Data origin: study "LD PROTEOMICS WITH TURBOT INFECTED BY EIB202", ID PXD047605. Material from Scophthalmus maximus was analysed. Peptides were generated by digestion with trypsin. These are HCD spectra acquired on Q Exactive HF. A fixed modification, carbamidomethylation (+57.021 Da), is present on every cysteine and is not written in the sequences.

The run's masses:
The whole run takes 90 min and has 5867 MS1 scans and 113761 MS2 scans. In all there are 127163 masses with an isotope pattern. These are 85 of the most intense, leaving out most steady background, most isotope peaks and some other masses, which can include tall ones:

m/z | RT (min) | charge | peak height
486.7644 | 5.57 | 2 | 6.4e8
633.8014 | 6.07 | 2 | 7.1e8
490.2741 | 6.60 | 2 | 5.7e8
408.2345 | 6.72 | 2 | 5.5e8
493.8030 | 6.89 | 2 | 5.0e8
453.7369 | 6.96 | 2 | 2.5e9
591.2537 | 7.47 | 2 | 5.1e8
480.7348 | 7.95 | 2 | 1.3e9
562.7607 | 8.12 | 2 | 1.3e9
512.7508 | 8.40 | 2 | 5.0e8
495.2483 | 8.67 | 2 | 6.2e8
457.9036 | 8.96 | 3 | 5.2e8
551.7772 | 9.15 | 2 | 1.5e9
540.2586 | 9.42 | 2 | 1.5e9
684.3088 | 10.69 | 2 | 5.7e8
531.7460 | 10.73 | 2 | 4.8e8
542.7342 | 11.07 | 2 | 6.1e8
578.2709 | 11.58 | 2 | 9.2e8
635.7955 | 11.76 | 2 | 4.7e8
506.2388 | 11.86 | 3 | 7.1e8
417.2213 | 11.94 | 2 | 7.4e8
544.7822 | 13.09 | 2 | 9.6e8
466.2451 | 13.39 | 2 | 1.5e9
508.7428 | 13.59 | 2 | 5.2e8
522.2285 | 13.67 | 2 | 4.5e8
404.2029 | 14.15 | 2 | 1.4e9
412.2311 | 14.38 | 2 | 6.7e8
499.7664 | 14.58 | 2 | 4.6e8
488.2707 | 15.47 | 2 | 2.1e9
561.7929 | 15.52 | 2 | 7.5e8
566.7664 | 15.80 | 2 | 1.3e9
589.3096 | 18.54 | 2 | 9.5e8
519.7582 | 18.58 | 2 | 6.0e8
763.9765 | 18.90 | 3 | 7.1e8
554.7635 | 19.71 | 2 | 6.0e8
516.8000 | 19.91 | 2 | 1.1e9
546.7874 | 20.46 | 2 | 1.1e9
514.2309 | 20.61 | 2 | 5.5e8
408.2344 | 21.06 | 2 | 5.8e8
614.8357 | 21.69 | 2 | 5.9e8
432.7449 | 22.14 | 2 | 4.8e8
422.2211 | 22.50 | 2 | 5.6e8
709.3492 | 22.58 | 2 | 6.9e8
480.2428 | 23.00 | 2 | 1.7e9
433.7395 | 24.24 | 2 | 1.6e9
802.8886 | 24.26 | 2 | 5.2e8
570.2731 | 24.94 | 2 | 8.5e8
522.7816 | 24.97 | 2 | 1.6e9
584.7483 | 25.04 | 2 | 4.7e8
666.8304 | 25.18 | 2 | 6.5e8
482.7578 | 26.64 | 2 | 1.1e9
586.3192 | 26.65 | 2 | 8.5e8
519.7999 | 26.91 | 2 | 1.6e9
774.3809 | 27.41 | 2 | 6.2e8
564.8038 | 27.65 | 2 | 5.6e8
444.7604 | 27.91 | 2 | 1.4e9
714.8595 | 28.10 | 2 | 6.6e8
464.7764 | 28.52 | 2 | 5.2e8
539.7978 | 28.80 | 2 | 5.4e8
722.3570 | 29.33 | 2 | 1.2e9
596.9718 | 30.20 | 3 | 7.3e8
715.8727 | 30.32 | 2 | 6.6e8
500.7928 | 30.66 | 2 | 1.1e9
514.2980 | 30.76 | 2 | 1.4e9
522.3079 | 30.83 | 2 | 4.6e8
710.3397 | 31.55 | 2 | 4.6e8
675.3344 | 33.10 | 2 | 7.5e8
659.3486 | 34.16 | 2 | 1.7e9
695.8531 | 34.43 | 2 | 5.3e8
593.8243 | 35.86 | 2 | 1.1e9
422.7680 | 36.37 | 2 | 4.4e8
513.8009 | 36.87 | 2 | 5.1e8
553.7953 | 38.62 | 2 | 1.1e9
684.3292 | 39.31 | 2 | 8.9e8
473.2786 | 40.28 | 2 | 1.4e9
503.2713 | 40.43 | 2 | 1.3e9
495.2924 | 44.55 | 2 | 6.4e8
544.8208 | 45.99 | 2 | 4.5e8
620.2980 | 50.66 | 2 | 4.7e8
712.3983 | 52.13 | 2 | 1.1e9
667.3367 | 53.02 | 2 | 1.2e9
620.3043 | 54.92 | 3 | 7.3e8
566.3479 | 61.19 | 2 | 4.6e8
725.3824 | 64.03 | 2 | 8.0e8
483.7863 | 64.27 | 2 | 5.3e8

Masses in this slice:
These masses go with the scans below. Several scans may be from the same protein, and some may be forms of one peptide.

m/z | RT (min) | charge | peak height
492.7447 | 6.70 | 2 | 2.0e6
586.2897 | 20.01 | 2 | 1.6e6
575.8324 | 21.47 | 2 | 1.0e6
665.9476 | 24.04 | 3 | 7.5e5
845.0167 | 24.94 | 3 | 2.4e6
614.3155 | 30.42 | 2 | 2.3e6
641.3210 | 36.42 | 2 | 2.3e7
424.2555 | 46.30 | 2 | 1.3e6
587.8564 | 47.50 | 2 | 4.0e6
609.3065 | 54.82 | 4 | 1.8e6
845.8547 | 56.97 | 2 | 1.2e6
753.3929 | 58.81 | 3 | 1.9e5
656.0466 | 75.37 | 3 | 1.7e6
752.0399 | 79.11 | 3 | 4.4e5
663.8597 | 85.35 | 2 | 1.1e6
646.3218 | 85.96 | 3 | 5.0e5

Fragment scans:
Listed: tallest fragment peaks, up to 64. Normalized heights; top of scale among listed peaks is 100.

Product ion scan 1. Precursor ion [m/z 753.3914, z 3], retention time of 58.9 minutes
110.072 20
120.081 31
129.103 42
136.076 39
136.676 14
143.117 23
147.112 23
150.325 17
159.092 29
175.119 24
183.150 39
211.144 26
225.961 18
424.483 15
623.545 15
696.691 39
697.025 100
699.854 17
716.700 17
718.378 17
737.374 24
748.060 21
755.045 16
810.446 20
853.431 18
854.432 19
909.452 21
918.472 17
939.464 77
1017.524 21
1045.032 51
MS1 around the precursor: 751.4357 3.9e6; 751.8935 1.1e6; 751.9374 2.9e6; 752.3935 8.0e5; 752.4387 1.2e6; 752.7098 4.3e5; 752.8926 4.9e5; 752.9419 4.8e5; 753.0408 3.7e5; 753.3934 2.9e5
What it could be: no confident match

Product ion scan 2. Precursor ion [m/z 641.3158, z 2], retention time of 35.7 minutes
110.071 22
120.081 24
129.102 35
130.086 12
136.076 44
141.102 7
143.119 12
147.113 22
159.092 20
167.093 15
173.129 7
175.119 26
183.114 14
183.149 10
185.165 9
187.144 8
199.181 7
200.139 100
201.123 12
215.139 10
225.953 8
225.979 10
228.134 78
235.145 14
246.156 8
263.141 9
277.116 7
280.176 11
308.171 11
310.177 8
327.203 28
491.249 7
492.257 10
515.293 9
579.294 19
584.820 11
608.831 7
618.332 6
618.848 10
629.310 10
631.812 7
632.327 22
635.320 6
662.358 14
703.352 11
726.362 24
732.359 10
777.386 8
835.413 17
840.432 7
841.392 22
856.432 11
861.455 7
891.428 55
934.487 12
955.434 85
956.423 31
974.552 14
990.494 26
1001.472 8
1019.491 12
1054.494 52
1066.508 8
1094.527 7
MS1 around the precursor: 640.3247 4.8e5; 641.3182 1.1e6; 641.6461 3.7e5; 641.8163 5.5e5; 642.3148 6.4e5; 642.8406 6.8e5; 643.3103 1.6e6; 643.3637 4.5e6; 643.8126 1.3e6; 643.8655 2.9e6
What it could be:
- NLVNDFSVM[+15.9949]AR [99%]
From: Receptor protein-tyrosine kinase (erbb2, A0A2U9CMB6)
Marked peaks:
| m/z | ion |
|---|---|
| 120.08 | Imm-F |
| 175.12 | y1 |
| 200.14 | a2 |
| 228.13 | b2 |
| 246.16 | y2 |
| 310.18 | b3-NH3 |
| 327.20 | b3 |
| 492.26 | y4 |
| 515.29 | y5-CH4SO |
| 579.29 | y5 |
| 662.36 | y6-CH4SO |
| 703.35 | b6 |
| 726.36 | y6 |
| 777.39 | y7-CH4SO |
| 841.39 | y7 |
| 891.43 | y8-CH4SO |
| 955.43 | y8 |
| 1054.49 | y9 |

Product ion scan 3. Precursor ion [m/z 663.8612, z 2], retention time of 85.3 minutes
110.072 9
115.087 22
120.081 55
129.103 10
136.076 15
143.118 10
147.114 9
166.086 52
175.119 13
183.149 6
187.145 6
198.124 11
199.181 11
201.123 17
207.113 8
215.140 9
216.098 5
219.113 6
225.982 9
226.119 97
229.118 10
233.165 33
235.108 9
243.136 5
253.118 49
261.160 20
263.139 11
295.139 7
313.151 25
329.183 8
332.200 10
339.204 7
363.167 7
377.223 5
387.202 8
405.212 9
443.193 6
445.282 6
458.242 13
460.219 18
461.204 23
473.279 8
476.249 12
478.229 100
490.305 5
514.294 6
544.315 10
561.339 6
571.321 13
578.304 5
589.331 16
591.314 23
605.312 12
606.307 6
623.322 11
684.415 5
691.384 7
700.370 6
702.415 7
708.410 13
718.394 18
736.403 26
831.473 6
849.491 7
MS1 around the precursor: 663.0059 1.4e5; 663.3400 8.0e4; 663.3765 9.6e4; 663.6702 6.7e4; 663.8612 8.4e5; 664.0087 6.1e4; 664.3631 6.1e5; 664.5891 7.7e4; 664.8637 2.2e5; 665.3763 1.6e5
What it could be:
- IFGSLAFLPQSF [95%]
From: Receptor protein-tyrosine kinase (erbb2, A0A2U9CMB6)
Marked peaks:
| m/z | ion |
|---|---|
| 120.08 | Imm-F |
| 166.09 | y1 |
| 198.12 | internal PQ-CO |
| 201.12 | internal SL |
| 216.10 | internal QS |
| 219.11 | internal AF |
| 226.12 | internal PQ |
| 233.17 | a2 |
| 235.11 | y2-H2O |
| 253.12 | y2 |
| 261.16 | b2 |
| 295.14 | internal PQS-H2O |
| 313.15 | internal PQS |
| 329.18 | internal GSLA |
| 339.20 | internal LPQ |
| 363.17 | y3-H2O |
| 387.20 | b4-H2O |
| 405.21 | b4 |
| 445.28 | internal LAFL |
| 460.22 | y4-H2O |
| 461.20 | y4-NH3 |
| 478.23 | y4 |
| 561.34 | a6 |
| 571.32 | b6-H2O |
| 589.33 | b6 |
| 591.31 | y5 |
| 708.41 | a7 |
| 718.39 | b7-H2O |
| 736.40 | b7 |
| 831.47 | b8-H2O |
| 849.49 | b8 |

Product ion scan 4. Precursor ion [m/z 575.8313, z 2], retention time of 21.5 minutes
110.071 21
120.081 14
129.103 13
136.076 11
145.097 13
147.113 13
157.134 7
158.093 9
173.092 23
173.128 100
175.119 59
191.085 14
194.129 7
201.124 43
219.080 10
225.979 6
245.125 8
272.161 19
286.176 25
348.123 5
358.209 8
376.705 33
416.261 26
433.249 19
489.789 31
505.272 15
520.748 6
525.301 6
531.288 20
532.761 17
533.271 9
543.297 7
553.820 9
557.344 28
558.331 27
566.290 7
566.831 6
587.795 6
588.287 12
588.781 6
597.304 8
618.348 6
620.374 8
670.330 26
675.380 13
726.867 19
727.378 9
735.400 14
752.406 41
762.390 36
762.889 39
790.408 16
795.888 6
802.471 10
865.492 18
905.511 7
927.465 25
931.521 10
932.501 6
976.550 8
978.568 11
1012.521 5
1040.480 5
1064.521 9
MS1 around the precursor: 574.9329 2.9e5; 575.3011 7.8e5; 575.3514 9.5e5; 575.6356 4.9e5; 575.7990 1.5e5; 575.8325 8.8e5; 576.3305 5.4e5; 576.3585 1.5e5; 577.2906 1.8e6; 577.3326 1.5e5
What it could be: no reliable match
Seems to contain ions of: SLALFQHHDAVTGTAR (3+), giving y1 175.12, b2 201.12, b3 272.16, y5 505.27, y7 675.38, y8 790.41, y9 927.47, y10 1064.52

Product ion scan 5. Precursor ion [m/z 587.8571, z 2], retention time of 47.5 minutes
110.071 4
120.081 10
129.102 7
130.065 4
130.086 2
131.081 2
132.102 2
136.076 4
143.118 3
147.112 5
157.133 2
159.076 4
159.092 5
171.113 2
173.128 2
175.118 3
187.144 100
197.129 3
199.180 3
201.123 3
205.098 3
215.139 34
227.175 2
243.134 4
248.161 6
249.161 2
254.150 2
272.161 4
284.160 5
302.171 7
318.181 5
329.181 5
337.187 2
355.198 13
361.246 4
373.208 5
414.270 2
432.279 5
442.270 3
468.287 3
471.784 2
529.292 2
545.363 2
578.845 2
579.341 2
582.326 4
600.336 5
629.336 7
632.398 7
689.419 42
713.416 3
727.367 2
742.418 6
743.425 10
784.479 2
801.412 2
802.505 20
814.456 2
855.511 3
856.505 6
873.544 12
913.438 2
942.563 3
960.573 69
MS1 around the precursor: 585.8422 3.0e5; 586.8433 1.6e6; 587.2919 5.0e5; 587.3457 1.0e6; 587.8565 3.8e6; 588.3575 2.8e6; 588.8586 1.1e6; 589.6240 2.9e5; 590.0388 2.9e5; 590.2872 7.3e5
What it could be:
- TLSALGSLAITK [99%]
From: Transgelin (SMAX5B_000691, A0A2U9B6B3)
Marked peaks:
| m/z | ion |
|---|---|
| 129.10 | y1-H2O |
| 130.09 | y1-NH3 |
| 131.08 | internal SA-CO |
| 143.12 | internal LG-CO |
| 147.11 | y1 |
| 159.08 | internal SA |
| 171.11 | internal LG |
| 173.13 | internal LS-CO |
| 187.14 | a2 |
| 197.13 | b2-H2O |
| 201.12 | internal LS |
| 215.14 | b2 |
| 248.16 | y2 |
| 254.15 | internal LSA-H2O |
| 272.16 | internal LSA |
| 284.16 | b3-H2O |
| 302.17 | b3 |
| 329.18 | internal SALG |
| 355.20 | b4-H2O |
| 361.25 | y3 |
| 373.21 | b4 |
| 414.27 | y4-H2O |
| 432.28 | y4 |
| 468.29 | b5-H2O |
| 471.78 | y10-H2O²⁺ |
| 545.36 | y5 |
| 578.85 | prec-H2O²⁺ |
| 579.34 | prec-NH3²⁺ |
| 632.40 | y6 |
| 689.42 | y7 |
| 743.43 | b8 |
| 802.51 | y8 |
| 814.46 | b9 |
| 856.51 | y9-NH3 |
| 873.54 | y9 |
| 942.56 | y10-H2O |
| 960.57 | y10 |
Looks chimeric with: FGLLLTQQPR (2+), giving y1 175.12, b2 205.10, b3 318.18, y5 629.34, y6 742.42, y7 855.51

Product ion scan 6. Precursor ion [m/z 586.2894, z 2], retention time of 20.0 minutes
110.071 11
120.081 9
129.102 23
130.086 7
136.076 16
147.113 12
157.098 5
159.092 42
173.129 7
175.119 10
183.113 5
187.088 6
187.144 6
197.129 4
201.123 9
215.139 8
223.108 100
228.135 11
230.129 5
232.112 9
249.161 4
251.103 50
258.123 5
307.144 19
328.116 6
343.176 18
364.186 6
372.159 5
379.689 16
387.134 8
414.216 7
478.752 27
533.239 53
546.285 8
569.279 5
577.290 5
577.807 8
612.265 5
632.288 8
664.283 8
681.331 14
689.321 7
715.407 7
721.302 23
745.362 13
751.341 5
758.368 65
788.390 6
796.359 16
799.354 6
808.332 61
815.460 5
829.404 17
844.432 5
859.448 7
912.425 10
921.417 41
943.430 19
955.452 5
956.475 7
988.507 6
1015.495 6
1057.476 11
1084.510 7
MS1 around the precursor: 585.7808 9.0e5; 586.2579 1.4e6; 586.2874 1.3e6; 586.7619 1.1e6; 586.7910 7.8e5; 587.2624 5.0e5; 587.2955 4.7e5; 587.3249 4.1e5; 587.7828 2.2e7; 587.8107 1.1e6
What it could be:
- GVWAPDGENVK [99%]
From: Receptor protein-tyrosine kinase (erbb2, A0A2U9CMB6)
Marked peaks:
| m/z | ion |
|---|---|
| 129.10 | a2 |
| 130.09 | y1-NH3 |
| 147.11 | y1 |
| 157.10 | b2 |
| 159.09 | Imm-W |
| 343.18 | b3 |
| 379.69 | y7²⁺ |
| 414.22 | b4 |
| 546.29 | y5 |
| 577.29 | prec-H2O²⁺ |
| 612.27 | internal PDGENV |
| 758.37 | y7 |
| 829.40 | y8 |
| 1015.50 | y9 |
Looks chimeric with: SYLSGMPECK (2+), giving b2 251.10, y2 307.14, b3 364.19, y4 533.24, y5 664.28, y6 721.30, y7 808.33, y8 921.42

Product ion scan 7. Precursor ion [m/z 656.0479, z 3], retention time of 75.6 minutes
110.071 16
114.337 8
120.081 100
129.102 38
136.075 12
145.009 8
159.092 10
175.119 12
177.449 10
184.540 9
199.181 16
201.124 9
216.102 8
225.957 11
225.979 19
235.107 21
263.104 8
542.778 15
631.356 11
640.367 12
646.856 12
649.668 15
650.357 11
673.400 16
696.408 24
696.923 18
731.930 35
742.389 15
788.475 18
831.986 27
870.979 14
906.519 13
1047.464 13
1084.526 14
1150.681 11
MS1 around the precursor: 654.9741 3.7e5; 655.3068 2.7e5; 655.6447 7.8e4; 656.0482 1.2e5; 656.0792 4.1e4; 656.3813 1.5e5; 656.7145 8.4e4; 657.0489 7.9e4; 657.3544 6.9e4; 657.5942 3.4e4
What it could be:
- GVFSLALQNLHIQSLGLR [90%]
From: Receptor protein-tyrosine kinase (erbb2, A0A2U9CMB6)
Marked peaks:
| m/z | ion |
|---|---|
| 110.07 | Imm-H |
| 120.08 | Imm-F |
| 129.10 | a2 |
| 175.12 | y1 |
| 201.12 | internal SL |
| 235.11 | internal FS |
| 631.36 | y11-NH3²⁺ |
| 673.40 | y6 |
| 696.41 | y12²⁺ |
| 731.93 | y13²⁺ |
| 788.48 | y14²⁺ |
| 831.99 | y15²⁺ |
| 906.52 | y8-NH3 |
| 1150.68 | y10 |

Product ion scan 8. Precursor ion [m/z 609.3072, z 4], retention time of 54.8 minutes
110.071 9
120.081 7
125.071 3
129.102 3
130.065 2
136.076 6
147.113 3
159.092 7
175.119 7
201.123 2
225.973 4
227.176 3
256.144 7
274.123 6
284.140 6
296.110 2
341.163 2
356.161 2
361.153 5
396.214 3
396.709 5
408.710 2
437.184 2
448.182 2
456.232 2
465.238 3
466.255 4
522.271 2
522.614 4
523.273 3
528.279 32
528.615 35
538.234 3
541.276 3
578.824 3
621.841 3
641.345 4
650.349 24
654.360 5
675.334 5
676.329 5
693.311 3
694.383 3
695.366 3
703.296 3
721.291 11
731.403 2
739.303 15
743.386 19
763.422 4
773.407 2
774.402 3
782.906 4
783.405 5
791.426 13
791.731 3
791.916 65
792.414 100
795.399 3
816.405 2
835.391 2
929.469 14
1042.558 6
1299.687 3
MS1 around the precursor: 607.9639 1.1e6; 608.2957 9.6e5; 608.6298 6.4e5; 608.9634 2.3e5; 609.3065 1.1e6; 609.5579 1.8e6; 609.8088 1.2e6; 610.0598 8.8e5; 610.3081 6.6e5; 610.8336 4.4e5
What it could be:
- LCYTNSLPWGSLLHPTQGPHR [99%]
From: Receptor protein-tyrosine kinase (erbb2, A0A2U9CMB6)
Marked peaks:
| m/z | ion |
|---|---|
| 110.07 | Imm-H |
| 136.08 | Imm-Y |
| 159.09 | Imm-W |
| 175.12 | y1 |
| 201.12 | internal SL |
| 227.18 | internal LL |
| 256.14 | internal PW-CO |
| 274.12 | b2 |
| 284.14 | internal PW |
| 341.16 | internal PWG |
| 396.71 | y7²⁺ |
| 437.18 | b3 |
| 456.23 | y8-H2O²⁺ |
| 465.24 | y8²⁺ |
| 466.26 | y4 |
| 528.28 | y14³⁺ |
| 528.62 | y14³⁺ isotope |
| 538.23 | b4 |
| 541.28 | internal PWGSL |
| 621.84 | y11²⁺ |
| 641.35 | y12-H2O²⁺ |
| 650.35 | y12²⁺ |
| 654.36 | internal PWGSLL |
| 695.37 | y6 |
| 721.29 | b6-H2O |
| 739.30 | b6 |
| 743.39 | y13²⁺ |
| 774.40 | y7-H2O |
| 782.91 | y14-H2O²⁺ |
| 783.41 | y14-NH3²⁺ |
| 791.92 | y14²⁺ |
| 792.41 | y7 |
| 929.47 | y8 |
| 1042.56 | y9 |
| 1299.69 | y12 |

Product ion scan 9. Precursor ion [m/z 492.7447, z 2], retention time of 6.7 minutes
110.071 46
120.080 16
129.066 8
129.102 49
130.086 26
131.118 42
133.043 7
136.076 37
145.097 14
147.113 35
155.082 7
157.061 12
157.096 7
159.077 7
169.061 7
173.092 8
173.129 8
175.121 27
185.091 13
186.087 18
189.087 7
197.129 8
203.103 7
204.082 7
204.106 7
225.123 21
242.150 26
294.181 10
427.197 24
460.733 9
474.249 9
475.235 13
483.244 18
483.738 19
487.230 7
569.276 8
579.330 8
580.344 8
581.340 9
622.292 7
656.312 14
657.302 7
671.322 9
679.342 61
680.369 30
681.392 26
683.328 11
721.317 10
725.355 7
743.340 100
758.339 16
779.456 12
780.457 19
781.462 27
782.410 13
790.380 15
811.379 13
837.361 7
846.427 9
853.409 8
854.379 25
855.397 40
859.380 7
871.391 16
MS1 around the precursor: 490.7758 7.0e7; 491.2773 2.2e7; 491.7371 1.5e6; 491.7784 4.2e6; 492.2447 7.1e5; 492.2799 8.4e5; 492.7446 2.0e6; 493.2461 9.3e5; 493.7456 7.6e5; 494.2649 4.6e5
What it could be:
- IQSSGM[+15.9949]AFK [99%]
From: Transgelin (SMAX5B_000691, A0A2U9B6B3)
Marked peaks:
| m/z | ion |
|---|---|
| 120.08 | Imm-F |
| 129.10 | y1-H2O |
| 130.09 | y1-NH3 |
| 147.11 | y1 |
| 225.12 | b2-NH3 |
| 242.15 | b2 |
| 294.18 | y2 |
| 427.20 | y8-H2O²⁺ |
| 483.74 | prec-H2O²⁺ |
| 569.28 | y5 |
| 656.31 | y6 |
| 679.34 | y7-CH4SO |
| 743.34 | y7 |
| 854.38 | y8-NH3 |
| 871.39 | y8 |

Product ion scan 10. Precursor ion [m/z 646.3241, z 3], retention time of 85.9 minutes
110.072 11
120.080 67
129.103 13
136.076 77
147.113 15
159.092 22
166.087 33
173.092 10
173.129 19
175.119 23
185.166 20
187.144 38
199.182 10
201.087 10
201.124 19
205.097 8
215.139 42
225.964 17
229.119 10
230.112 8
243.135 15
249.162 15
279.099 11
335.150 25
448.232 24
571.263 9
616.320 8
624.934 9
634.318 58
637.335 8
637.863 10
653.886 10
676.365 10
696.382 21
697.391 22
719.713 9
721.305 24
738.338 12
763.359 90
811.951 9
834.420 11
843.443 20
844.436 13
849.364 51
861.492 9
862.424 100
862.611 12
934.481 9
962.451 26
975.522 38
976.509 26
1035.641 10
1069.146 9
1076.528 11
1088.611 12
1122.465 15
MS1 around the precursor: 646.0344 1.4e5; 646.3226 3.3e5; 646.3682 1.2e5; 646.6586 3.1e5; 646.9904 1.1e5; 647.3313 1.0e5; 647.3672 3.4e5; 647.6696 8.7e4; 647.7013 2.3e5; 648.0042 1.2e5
What it could be:
- YDAELEQILVEWICR [99%]
From: Transgelin (SMAX5B_000691, A0A2U9B6B3)
Marked peaks:
| m/z | ion |
|---|---|
| 136.08 | Imm-Y |
| 159.09 | Imm-W |
| 173.09 | internal AE-CO |
| 175.12 | y1 |
| 201.09 | internal AE |
| 201.12 | internal VE-CO |
| 215.14 | internal EL-CO |
| 229.12 | internal VE |
| 243.14 | internal EL |
| 279.10 | b2 |
| 335.15 | y2 |
| 448.23 | y3 |
| 634.32 | y4 |
| 721.31 | b6 |
| 763.36 | y5 |
| 849.36 | b7 |
| 862.42 | y6 |
| 962.45 | b8 |
| 975.52 | y7 |

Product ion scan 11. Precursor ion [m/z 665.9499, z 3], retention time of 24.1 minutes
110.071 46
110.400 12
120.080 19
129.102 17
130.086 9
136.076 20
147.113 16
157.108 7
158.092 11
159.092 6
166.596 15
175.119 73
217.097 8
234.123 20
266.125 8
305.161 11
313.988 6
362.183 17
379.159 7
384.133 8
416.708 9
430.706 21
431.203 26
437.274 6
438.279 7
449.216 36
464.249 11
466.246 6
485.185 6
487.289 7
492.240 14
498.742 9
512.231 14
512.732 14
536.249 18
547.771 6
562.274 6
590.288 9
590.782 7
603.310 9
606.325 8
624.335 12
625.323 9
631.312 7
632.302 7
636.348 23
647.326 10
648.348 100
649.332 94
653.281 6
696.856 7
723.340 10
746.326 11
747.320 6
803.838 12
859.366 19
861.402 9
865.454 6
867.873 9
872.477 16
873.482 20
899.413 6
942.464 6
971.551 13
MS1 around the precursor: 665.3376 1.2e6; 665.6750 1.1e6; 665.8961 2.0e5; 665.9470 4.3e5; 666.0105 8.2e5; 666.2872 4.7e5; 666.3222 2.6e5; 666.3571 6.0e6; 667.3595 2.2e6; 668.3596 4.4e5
What it could be:
- NFQDGEFCVDHCPSGVK [99%]
From: Receptor protein-tyrosine kinase (erbb2, A0A2U9CMB6)
Marked peaks:
| m/z | ion |
|---|---|
| 110.07 | Imm-H |
| 120.08 | Imm-F |
| 129.10 | y1-H2O |
| 130.09 | y1-NH3 |
| 147.11 | y1 |
| 234.12 | a2 |
| 362.18 | a3 |
| 487.29 | y5 |
| 647.33 | y6 |
| 653.28 | y11²⁺ |
| 746.33 | y13²⁺ |
| 803.84 | y14²⁺ |
| 859.37 | y15-NH3²⁺ |
| 867.87 | y15²⁺ |
| 899.41 | y8 |

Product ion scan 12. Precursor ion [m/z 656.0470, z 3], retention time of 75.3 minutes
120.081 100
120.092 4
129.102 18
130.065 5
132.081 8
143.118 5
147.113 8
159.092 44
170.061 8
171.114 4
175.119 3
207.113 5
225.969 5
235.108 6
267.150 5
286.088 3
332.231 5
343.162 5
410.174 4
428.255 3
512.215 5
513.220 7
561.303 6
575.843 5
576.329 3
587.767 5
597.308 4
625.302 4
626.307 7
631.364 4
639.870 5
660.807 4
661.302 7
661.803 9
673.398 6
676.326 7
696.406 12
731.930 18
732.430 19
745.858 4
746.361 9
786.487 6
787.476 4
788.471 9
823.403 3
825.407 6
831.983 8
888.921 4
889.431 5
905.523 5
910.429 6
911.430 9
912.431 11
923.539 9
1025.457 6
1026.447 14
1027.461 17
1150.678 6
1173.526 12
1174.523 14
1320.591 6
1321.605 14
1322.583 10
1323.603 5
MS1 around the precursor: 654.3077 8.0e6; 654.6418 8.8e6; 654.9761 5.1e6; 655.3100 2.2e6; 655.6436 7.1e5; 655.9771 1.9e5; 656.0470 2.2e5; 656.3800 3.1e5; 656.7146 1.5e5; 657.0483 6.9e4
The same precursor as scan 7 and at about the same time. Recurring here: that scan's y1, y6, y10, y12²⁺, y13²⁺, y14²⁺ and y15²⁺.
What it could be:
- GVFSLALQNLHIQSLGLR [99%]
From: Receptor protein-tyrosine kinase (erbb2, A0A2U9CMB6)
Marked peaks:
| m/z | ion |
|---|---|
| 120.08 | Imm-F |
| 129.10 | a2 |
| 175.12 | y1 |
| 575.84 | y10²⁺ |
| 631.36 | y11-NH3²⁺ |
| 639.87 | y11²⁺ |
| 673.40 | y6 |
| 696.41 | y12²⁺ |
| 731.93 | y13²⁺ |
| 732.43 | y13²⁺ isotope |
| 786.49 | y7 |
| 788.47 | y14²⁺ |
| 831.98 | y15²⁺ |
| 905.52 | y16²⁺ |
| 923.54 | y8 |
| 1150.68 | y10 |

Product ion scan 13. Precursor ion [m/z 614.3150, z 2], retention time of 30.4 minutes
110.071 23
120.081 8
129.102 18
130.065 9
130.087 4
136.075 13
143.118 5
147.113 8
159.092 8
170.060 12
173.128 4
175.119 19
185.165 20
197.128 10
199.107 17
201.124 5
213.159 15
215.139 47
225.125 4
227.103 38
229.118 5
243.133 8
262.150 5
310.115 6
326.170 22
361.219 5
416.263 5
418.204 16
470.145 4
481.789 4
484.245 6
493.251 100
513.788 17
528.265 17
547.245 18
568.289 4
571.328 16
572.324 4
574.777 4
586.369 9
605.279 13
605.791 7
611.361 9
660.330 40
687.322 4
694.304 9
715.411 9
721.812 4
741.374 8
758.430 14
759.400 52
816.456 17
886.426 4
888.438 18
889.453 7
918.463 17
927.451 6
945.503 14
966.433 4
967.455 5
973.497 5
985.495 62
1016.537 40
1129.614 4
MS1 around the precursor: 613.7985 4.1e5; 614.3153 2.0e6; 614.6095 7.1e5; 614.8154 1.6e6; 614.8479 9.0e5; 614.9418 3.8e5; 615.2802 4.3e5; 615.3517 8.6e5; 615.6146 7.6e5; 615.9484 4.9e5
What it could be:
- EIPEVLEGGER [99%]
From: Receptor protein-tyrosine kinase (erbb2, A0A2U9CMB6)
Marked peaks:
| m/z | ion |
|---|---|
| 175.12 | y1 |
| 199.11 | internal PE-CO |
| 201.12 | internal EV-CO |
| 215.14 | a2 |
| 225.13 | b2-H2O |
| 227.10 | internal PE |
| 229.12 | internal EV |
| 243.13 | b2 |
| 326.17 | internal PEV |
| 418.20 | y4 |
| 484.25 | y9-H2O²⁺ |
| 493.25 | y9²⁺ |
| 547.25 | y5 |
| 660.33 | y6 |
| 759.40 | y7 |
| 888.44 | y8 |
| 985.50 | y9 |
Looks chimeric with: VLAETEGILQR (2+), giving b2 213.16, y3 416.26, y5 586.37, y6 715.41, y7 816.46, y8 945.50, y9 1016.54, y10 1129.61

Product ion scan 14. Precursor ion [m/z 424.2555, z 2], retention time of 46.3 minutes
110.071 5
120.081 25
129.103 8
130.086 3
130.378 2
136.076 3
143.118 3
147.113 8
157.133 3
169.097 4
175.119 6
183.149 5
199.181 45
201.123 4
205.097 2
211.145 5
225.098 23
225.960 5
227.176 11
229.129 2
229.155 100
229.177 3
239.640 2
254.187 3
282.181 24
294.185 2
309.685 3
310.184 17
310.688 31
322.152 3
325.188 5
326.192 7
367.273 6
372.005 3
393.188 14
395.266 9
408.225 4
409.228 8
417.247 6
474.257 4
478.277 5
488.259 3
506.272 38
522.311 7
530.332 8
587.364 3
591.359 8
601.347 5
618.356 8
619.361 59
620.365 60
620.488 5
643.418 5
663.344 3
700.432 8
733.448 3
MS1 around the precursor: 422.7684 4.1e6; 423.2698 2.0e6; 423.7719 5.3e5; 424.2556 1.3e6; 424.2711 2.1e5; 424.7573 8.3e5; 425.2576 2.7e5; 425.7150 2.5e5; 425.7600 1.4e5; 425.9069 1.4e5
What it could be:
- FGLLLER [70%]
From: Anaphase-promoting complex subunit 1 (SMAX5B_008542, A0A2U9CD94), if the peptide is right
Marked peaks:
| m/z | ion |
|---|---|
| 120.08 | Imm-F |
| 175.12 | y1 |
| 205.10 | b2 |
| 417.25 | y3 |
| 530.33 | y4 |
| 643.42 | y5 |
| 700.43 | y6 |

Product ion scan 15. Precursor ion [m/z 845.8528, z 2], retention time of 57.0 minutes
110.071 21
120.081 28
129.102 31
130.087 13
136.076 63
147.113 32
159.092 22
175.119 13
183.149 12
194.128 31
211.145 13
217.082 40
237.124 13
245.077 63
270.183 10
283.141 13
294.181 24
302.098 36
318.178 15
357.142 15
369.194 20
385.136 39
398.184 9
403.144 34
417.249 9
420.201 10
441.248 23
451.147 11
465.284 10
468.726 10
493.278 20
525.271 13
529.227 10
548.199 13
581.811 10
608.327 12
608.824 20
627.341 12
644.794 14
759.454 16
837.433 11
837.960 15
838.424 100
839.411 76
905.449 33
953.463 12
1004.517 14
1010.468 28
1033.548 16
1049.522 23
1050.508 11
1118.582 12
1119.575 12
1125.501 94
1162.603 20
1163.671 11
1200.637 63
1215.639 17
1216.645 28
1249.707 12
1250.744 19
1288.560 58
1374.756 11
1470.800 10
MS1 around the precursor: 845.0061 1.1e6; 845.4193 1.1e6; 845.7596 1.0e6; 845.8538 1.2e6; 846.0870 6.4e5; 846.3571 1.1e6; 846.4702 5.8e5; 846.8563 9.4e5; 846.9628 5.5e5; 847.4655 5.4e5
What it could be:
- DEGTYN[+0.9840]GDPNWFFK [99%]
From: Transgelin (SMAX5B_000691, A0A2U9B6B3)
Marked peaks:
| m/z | ion |
|---|---|
| 120.08 | Imm-F |
| 129.10 | y1-H2O |
| 130.09 | y1-NH3 |
| 136.08 | Imm-Y |
| 147.11 | y1 |
| 159.09 | Imm-W |
| 217.08 | a2 |
| 245.08 | b2 |
| 294.18 | y2 |
| 302.10 | b3 |
| 385.14 | b4-H2O |
| 398.18 | internal PNW |
| 403.14 | b4 |
| 441.25 | y3 |
| 451.15 | internal YN[+0.9840]GD |
| 548.20 | b5-H2O |
| 644.79 | y10²⁺ |
| 838.42 | y6 |
| 953.46 | y7 |
| 1010.47 | y8 |
| 1125.50 | y9 |
| 1288.56 | y10 |

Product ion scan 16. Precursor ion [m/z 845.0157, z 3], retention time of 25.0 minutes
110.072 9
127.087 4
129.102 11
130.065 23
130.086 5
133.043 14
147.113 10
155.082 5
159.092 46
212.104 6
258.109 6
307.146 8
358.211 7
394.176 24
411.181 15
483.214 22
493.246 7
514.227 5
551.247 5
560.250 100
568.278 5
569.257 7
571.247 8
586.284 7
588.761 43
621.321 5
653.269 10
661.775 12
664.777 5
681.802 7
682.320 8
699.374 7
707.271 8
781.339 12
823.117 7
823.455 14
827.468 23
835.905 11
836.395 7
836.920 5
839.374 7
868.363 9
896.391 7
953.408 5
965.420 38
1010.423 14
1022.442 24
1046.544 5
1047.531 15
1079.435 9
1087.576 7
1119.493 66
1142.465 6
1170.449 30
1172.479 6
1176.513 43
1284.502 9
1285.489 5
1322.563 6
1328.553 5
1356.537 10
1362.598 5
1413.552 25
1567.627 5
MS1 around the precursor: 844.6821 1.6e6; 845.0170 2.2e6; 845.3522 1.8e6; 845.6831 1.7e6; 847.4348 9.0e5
What it could be:
- ICHPLCDGGCWGPGPSQCVSCK isolated at M+1 [99%]
From: Receptor protein-tyrosine kinase (erbb2, A0A2U9CMB6)
Marked peaks:
| m/z | ion |
|---|---|
| 110.07 | Imm-H |
| 127.09 | internal GP-CO |
| 129.10 | y1-H2O |
| 130.09 | y1-NH3 |
| 133.04 | Imm-C(cam) |
| 147.11 | y1 |
| 155.08 | internal GP |
| 159.09 | Imm-W |
| 212.10 | internal GPG |
| 307.15 | y2 |
| 394.18 | y3 |
| 411.18 | b3 |
| 483.21 | y8²⁺ |
| 493.25 | y4 |
| 551.25 | y10-H2O²⁺ |
| 560.25 | y10²⁺ |
| 588.76 | y11²⁺ |
| 621.32 | b5 |
| 653.27 | y5 |
| 681.80 | y12²⁺ |
| 707.27 | b12²⁺ |
| 781.34 | b6 |
| 868.36 | y7 |
| 953.41 | b8 |
| 965.42 | y8 |
| 1010.42 | b9 |
| 1022.44 | y9 |
| 1119.49 | y10 |
| 1170.45 | b10 |
| 1176.51 | y11 |
| 1356.54 | b11 |
| 1362.60 | y12 |
| 1413.55 | b12 |
| 1567.63 | b14 |

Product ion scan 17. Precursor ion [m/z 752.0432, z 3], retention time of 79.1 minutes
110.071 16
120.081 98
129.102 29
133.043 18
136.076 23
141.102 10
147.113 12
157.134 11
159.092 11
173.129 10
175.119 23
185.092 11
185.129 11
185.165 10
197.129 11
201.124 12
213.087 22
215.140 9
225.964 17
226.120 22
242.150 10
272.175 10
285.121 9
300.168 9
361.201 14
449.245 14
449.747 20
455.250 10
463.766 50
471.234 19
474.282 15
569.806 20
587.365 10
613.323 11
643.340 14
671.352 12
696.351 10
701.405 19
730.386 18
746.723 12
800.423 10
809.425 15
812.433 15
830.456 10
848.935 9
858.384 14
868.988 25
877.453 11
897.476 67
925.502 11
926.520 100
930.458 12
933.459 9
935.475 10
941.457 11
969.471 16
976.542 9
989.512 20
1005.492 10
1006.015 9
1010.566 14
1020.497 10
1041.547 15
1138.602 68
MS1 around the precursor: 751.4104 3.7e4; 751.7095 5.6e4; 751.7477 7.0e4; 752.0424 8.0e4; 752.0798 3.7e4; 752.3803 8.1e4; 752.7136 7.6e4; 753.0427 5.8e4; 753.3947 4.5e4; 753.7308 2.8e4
What it could be:
- IWGNPQLCFPDPQNIIWR [99%]
From: Receptor protein-tyrosine kinase (erbb2, A0A2U9CMB6)
Marked peaks:
| m/z | ion |
|---|---|
| 120.08 | Imm-F |
| 133.04 | Imm-C(cam) |
| 159.09 | Imm-W |
| 175.12 | y1 |
| 185.09 | internal PD-CO |
| 213.09 | internal PD |
| 226.12 | internal PQ |
| 242.15 | internal QL |
| 272.18 | a2 |
| 300.17 | b2 |
| 361.20 | y2 |
| 455.25 | y7-NH3²⁺ |
| 463.77 | y7²⁺ |
| 471.23 | b4 |
| 474.28 | y3 |
| 569.81 | y9²⁺ |
| 587.37 | y4 |
| 643.34 | y10²⁺ |
| 696.35 | b6 |
| 701.41 | y5 |
| 809.43 | b7 |
| 812.43 | y6-NH3 |
| 926.52 | y7 |
| 969.47 | b8 |
| 1041.55 | y8 |
| 1138.60 | y9 |

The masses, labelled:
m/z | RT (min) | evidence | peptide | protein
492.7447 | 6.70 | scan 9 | IQSSGM[+15.9949]AFK | Transgelin (A0A2U9B6B3)
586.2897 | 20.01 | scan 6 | GVWAPDGENVK | erbb2
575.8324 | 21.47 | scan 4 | unknown | -
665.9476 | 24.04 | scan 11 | NFQDGEFCVDHCPSGVK | erbb2
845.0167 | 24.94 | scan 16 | ICHPLCDGGCWGPGPSQCVSCK isolated at M+1 | erbb2
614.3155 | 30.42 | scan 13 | EIPEVLEGGER | erbb2
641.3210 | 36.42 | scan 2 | NLVNDFSVM[+15.9949]AR | erbb2
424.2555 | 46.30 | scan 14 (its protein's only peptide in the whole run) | FGLLLER (uncertain) | Anaphase-promoting complex subunit 1 (A0A2U9CD94), if the peptide is right (rests on one peptide)
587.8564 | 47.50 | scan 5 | TLSALGSLAITK | Transgelin (A0A2U9B6B3)
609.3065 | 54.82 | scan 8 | LCYTNSLPWGSLLHPTQGPHR | erbb2
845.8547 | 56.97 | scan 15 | DEGTYN[+0.9840]GDPNWFFK | Transgelin (A0A2U9B6B3)
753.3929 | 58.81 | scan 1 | unknown | -
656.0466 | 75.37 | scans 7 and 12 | GVFSLALQNLHIQSLGLR | erbb2
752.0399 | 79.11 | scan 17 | IWGNPQLCFPDPQNIIWR | erbb2
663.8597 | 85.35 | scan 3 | IFGSLAFLPQSF | erbb2
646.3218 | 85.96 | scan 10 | YDAELEQILVEWICR | Transgelin (A0A2U9B6B3)

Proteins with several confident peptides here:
- Scans 2, 3, 6, 7, 8, 11, 12, 13, 16 and 17: 9 peptides of Receptor protein-tyrosine kinase (erbb2, A0A2U9CMB6). These scans cover residues 144-161, 368-379, 437-454, 472-492, 509-530, 587-603, 733-743, 926-936 and 967-977 of its 1296 residues.
- Scans 5, 9, 10 and 15: 4 peptides of Transgelin (SMAX5B_000691, A0A2U9B6B3). These scans cover residues 29-43, 86-94 and 134-159 of its 204 residues.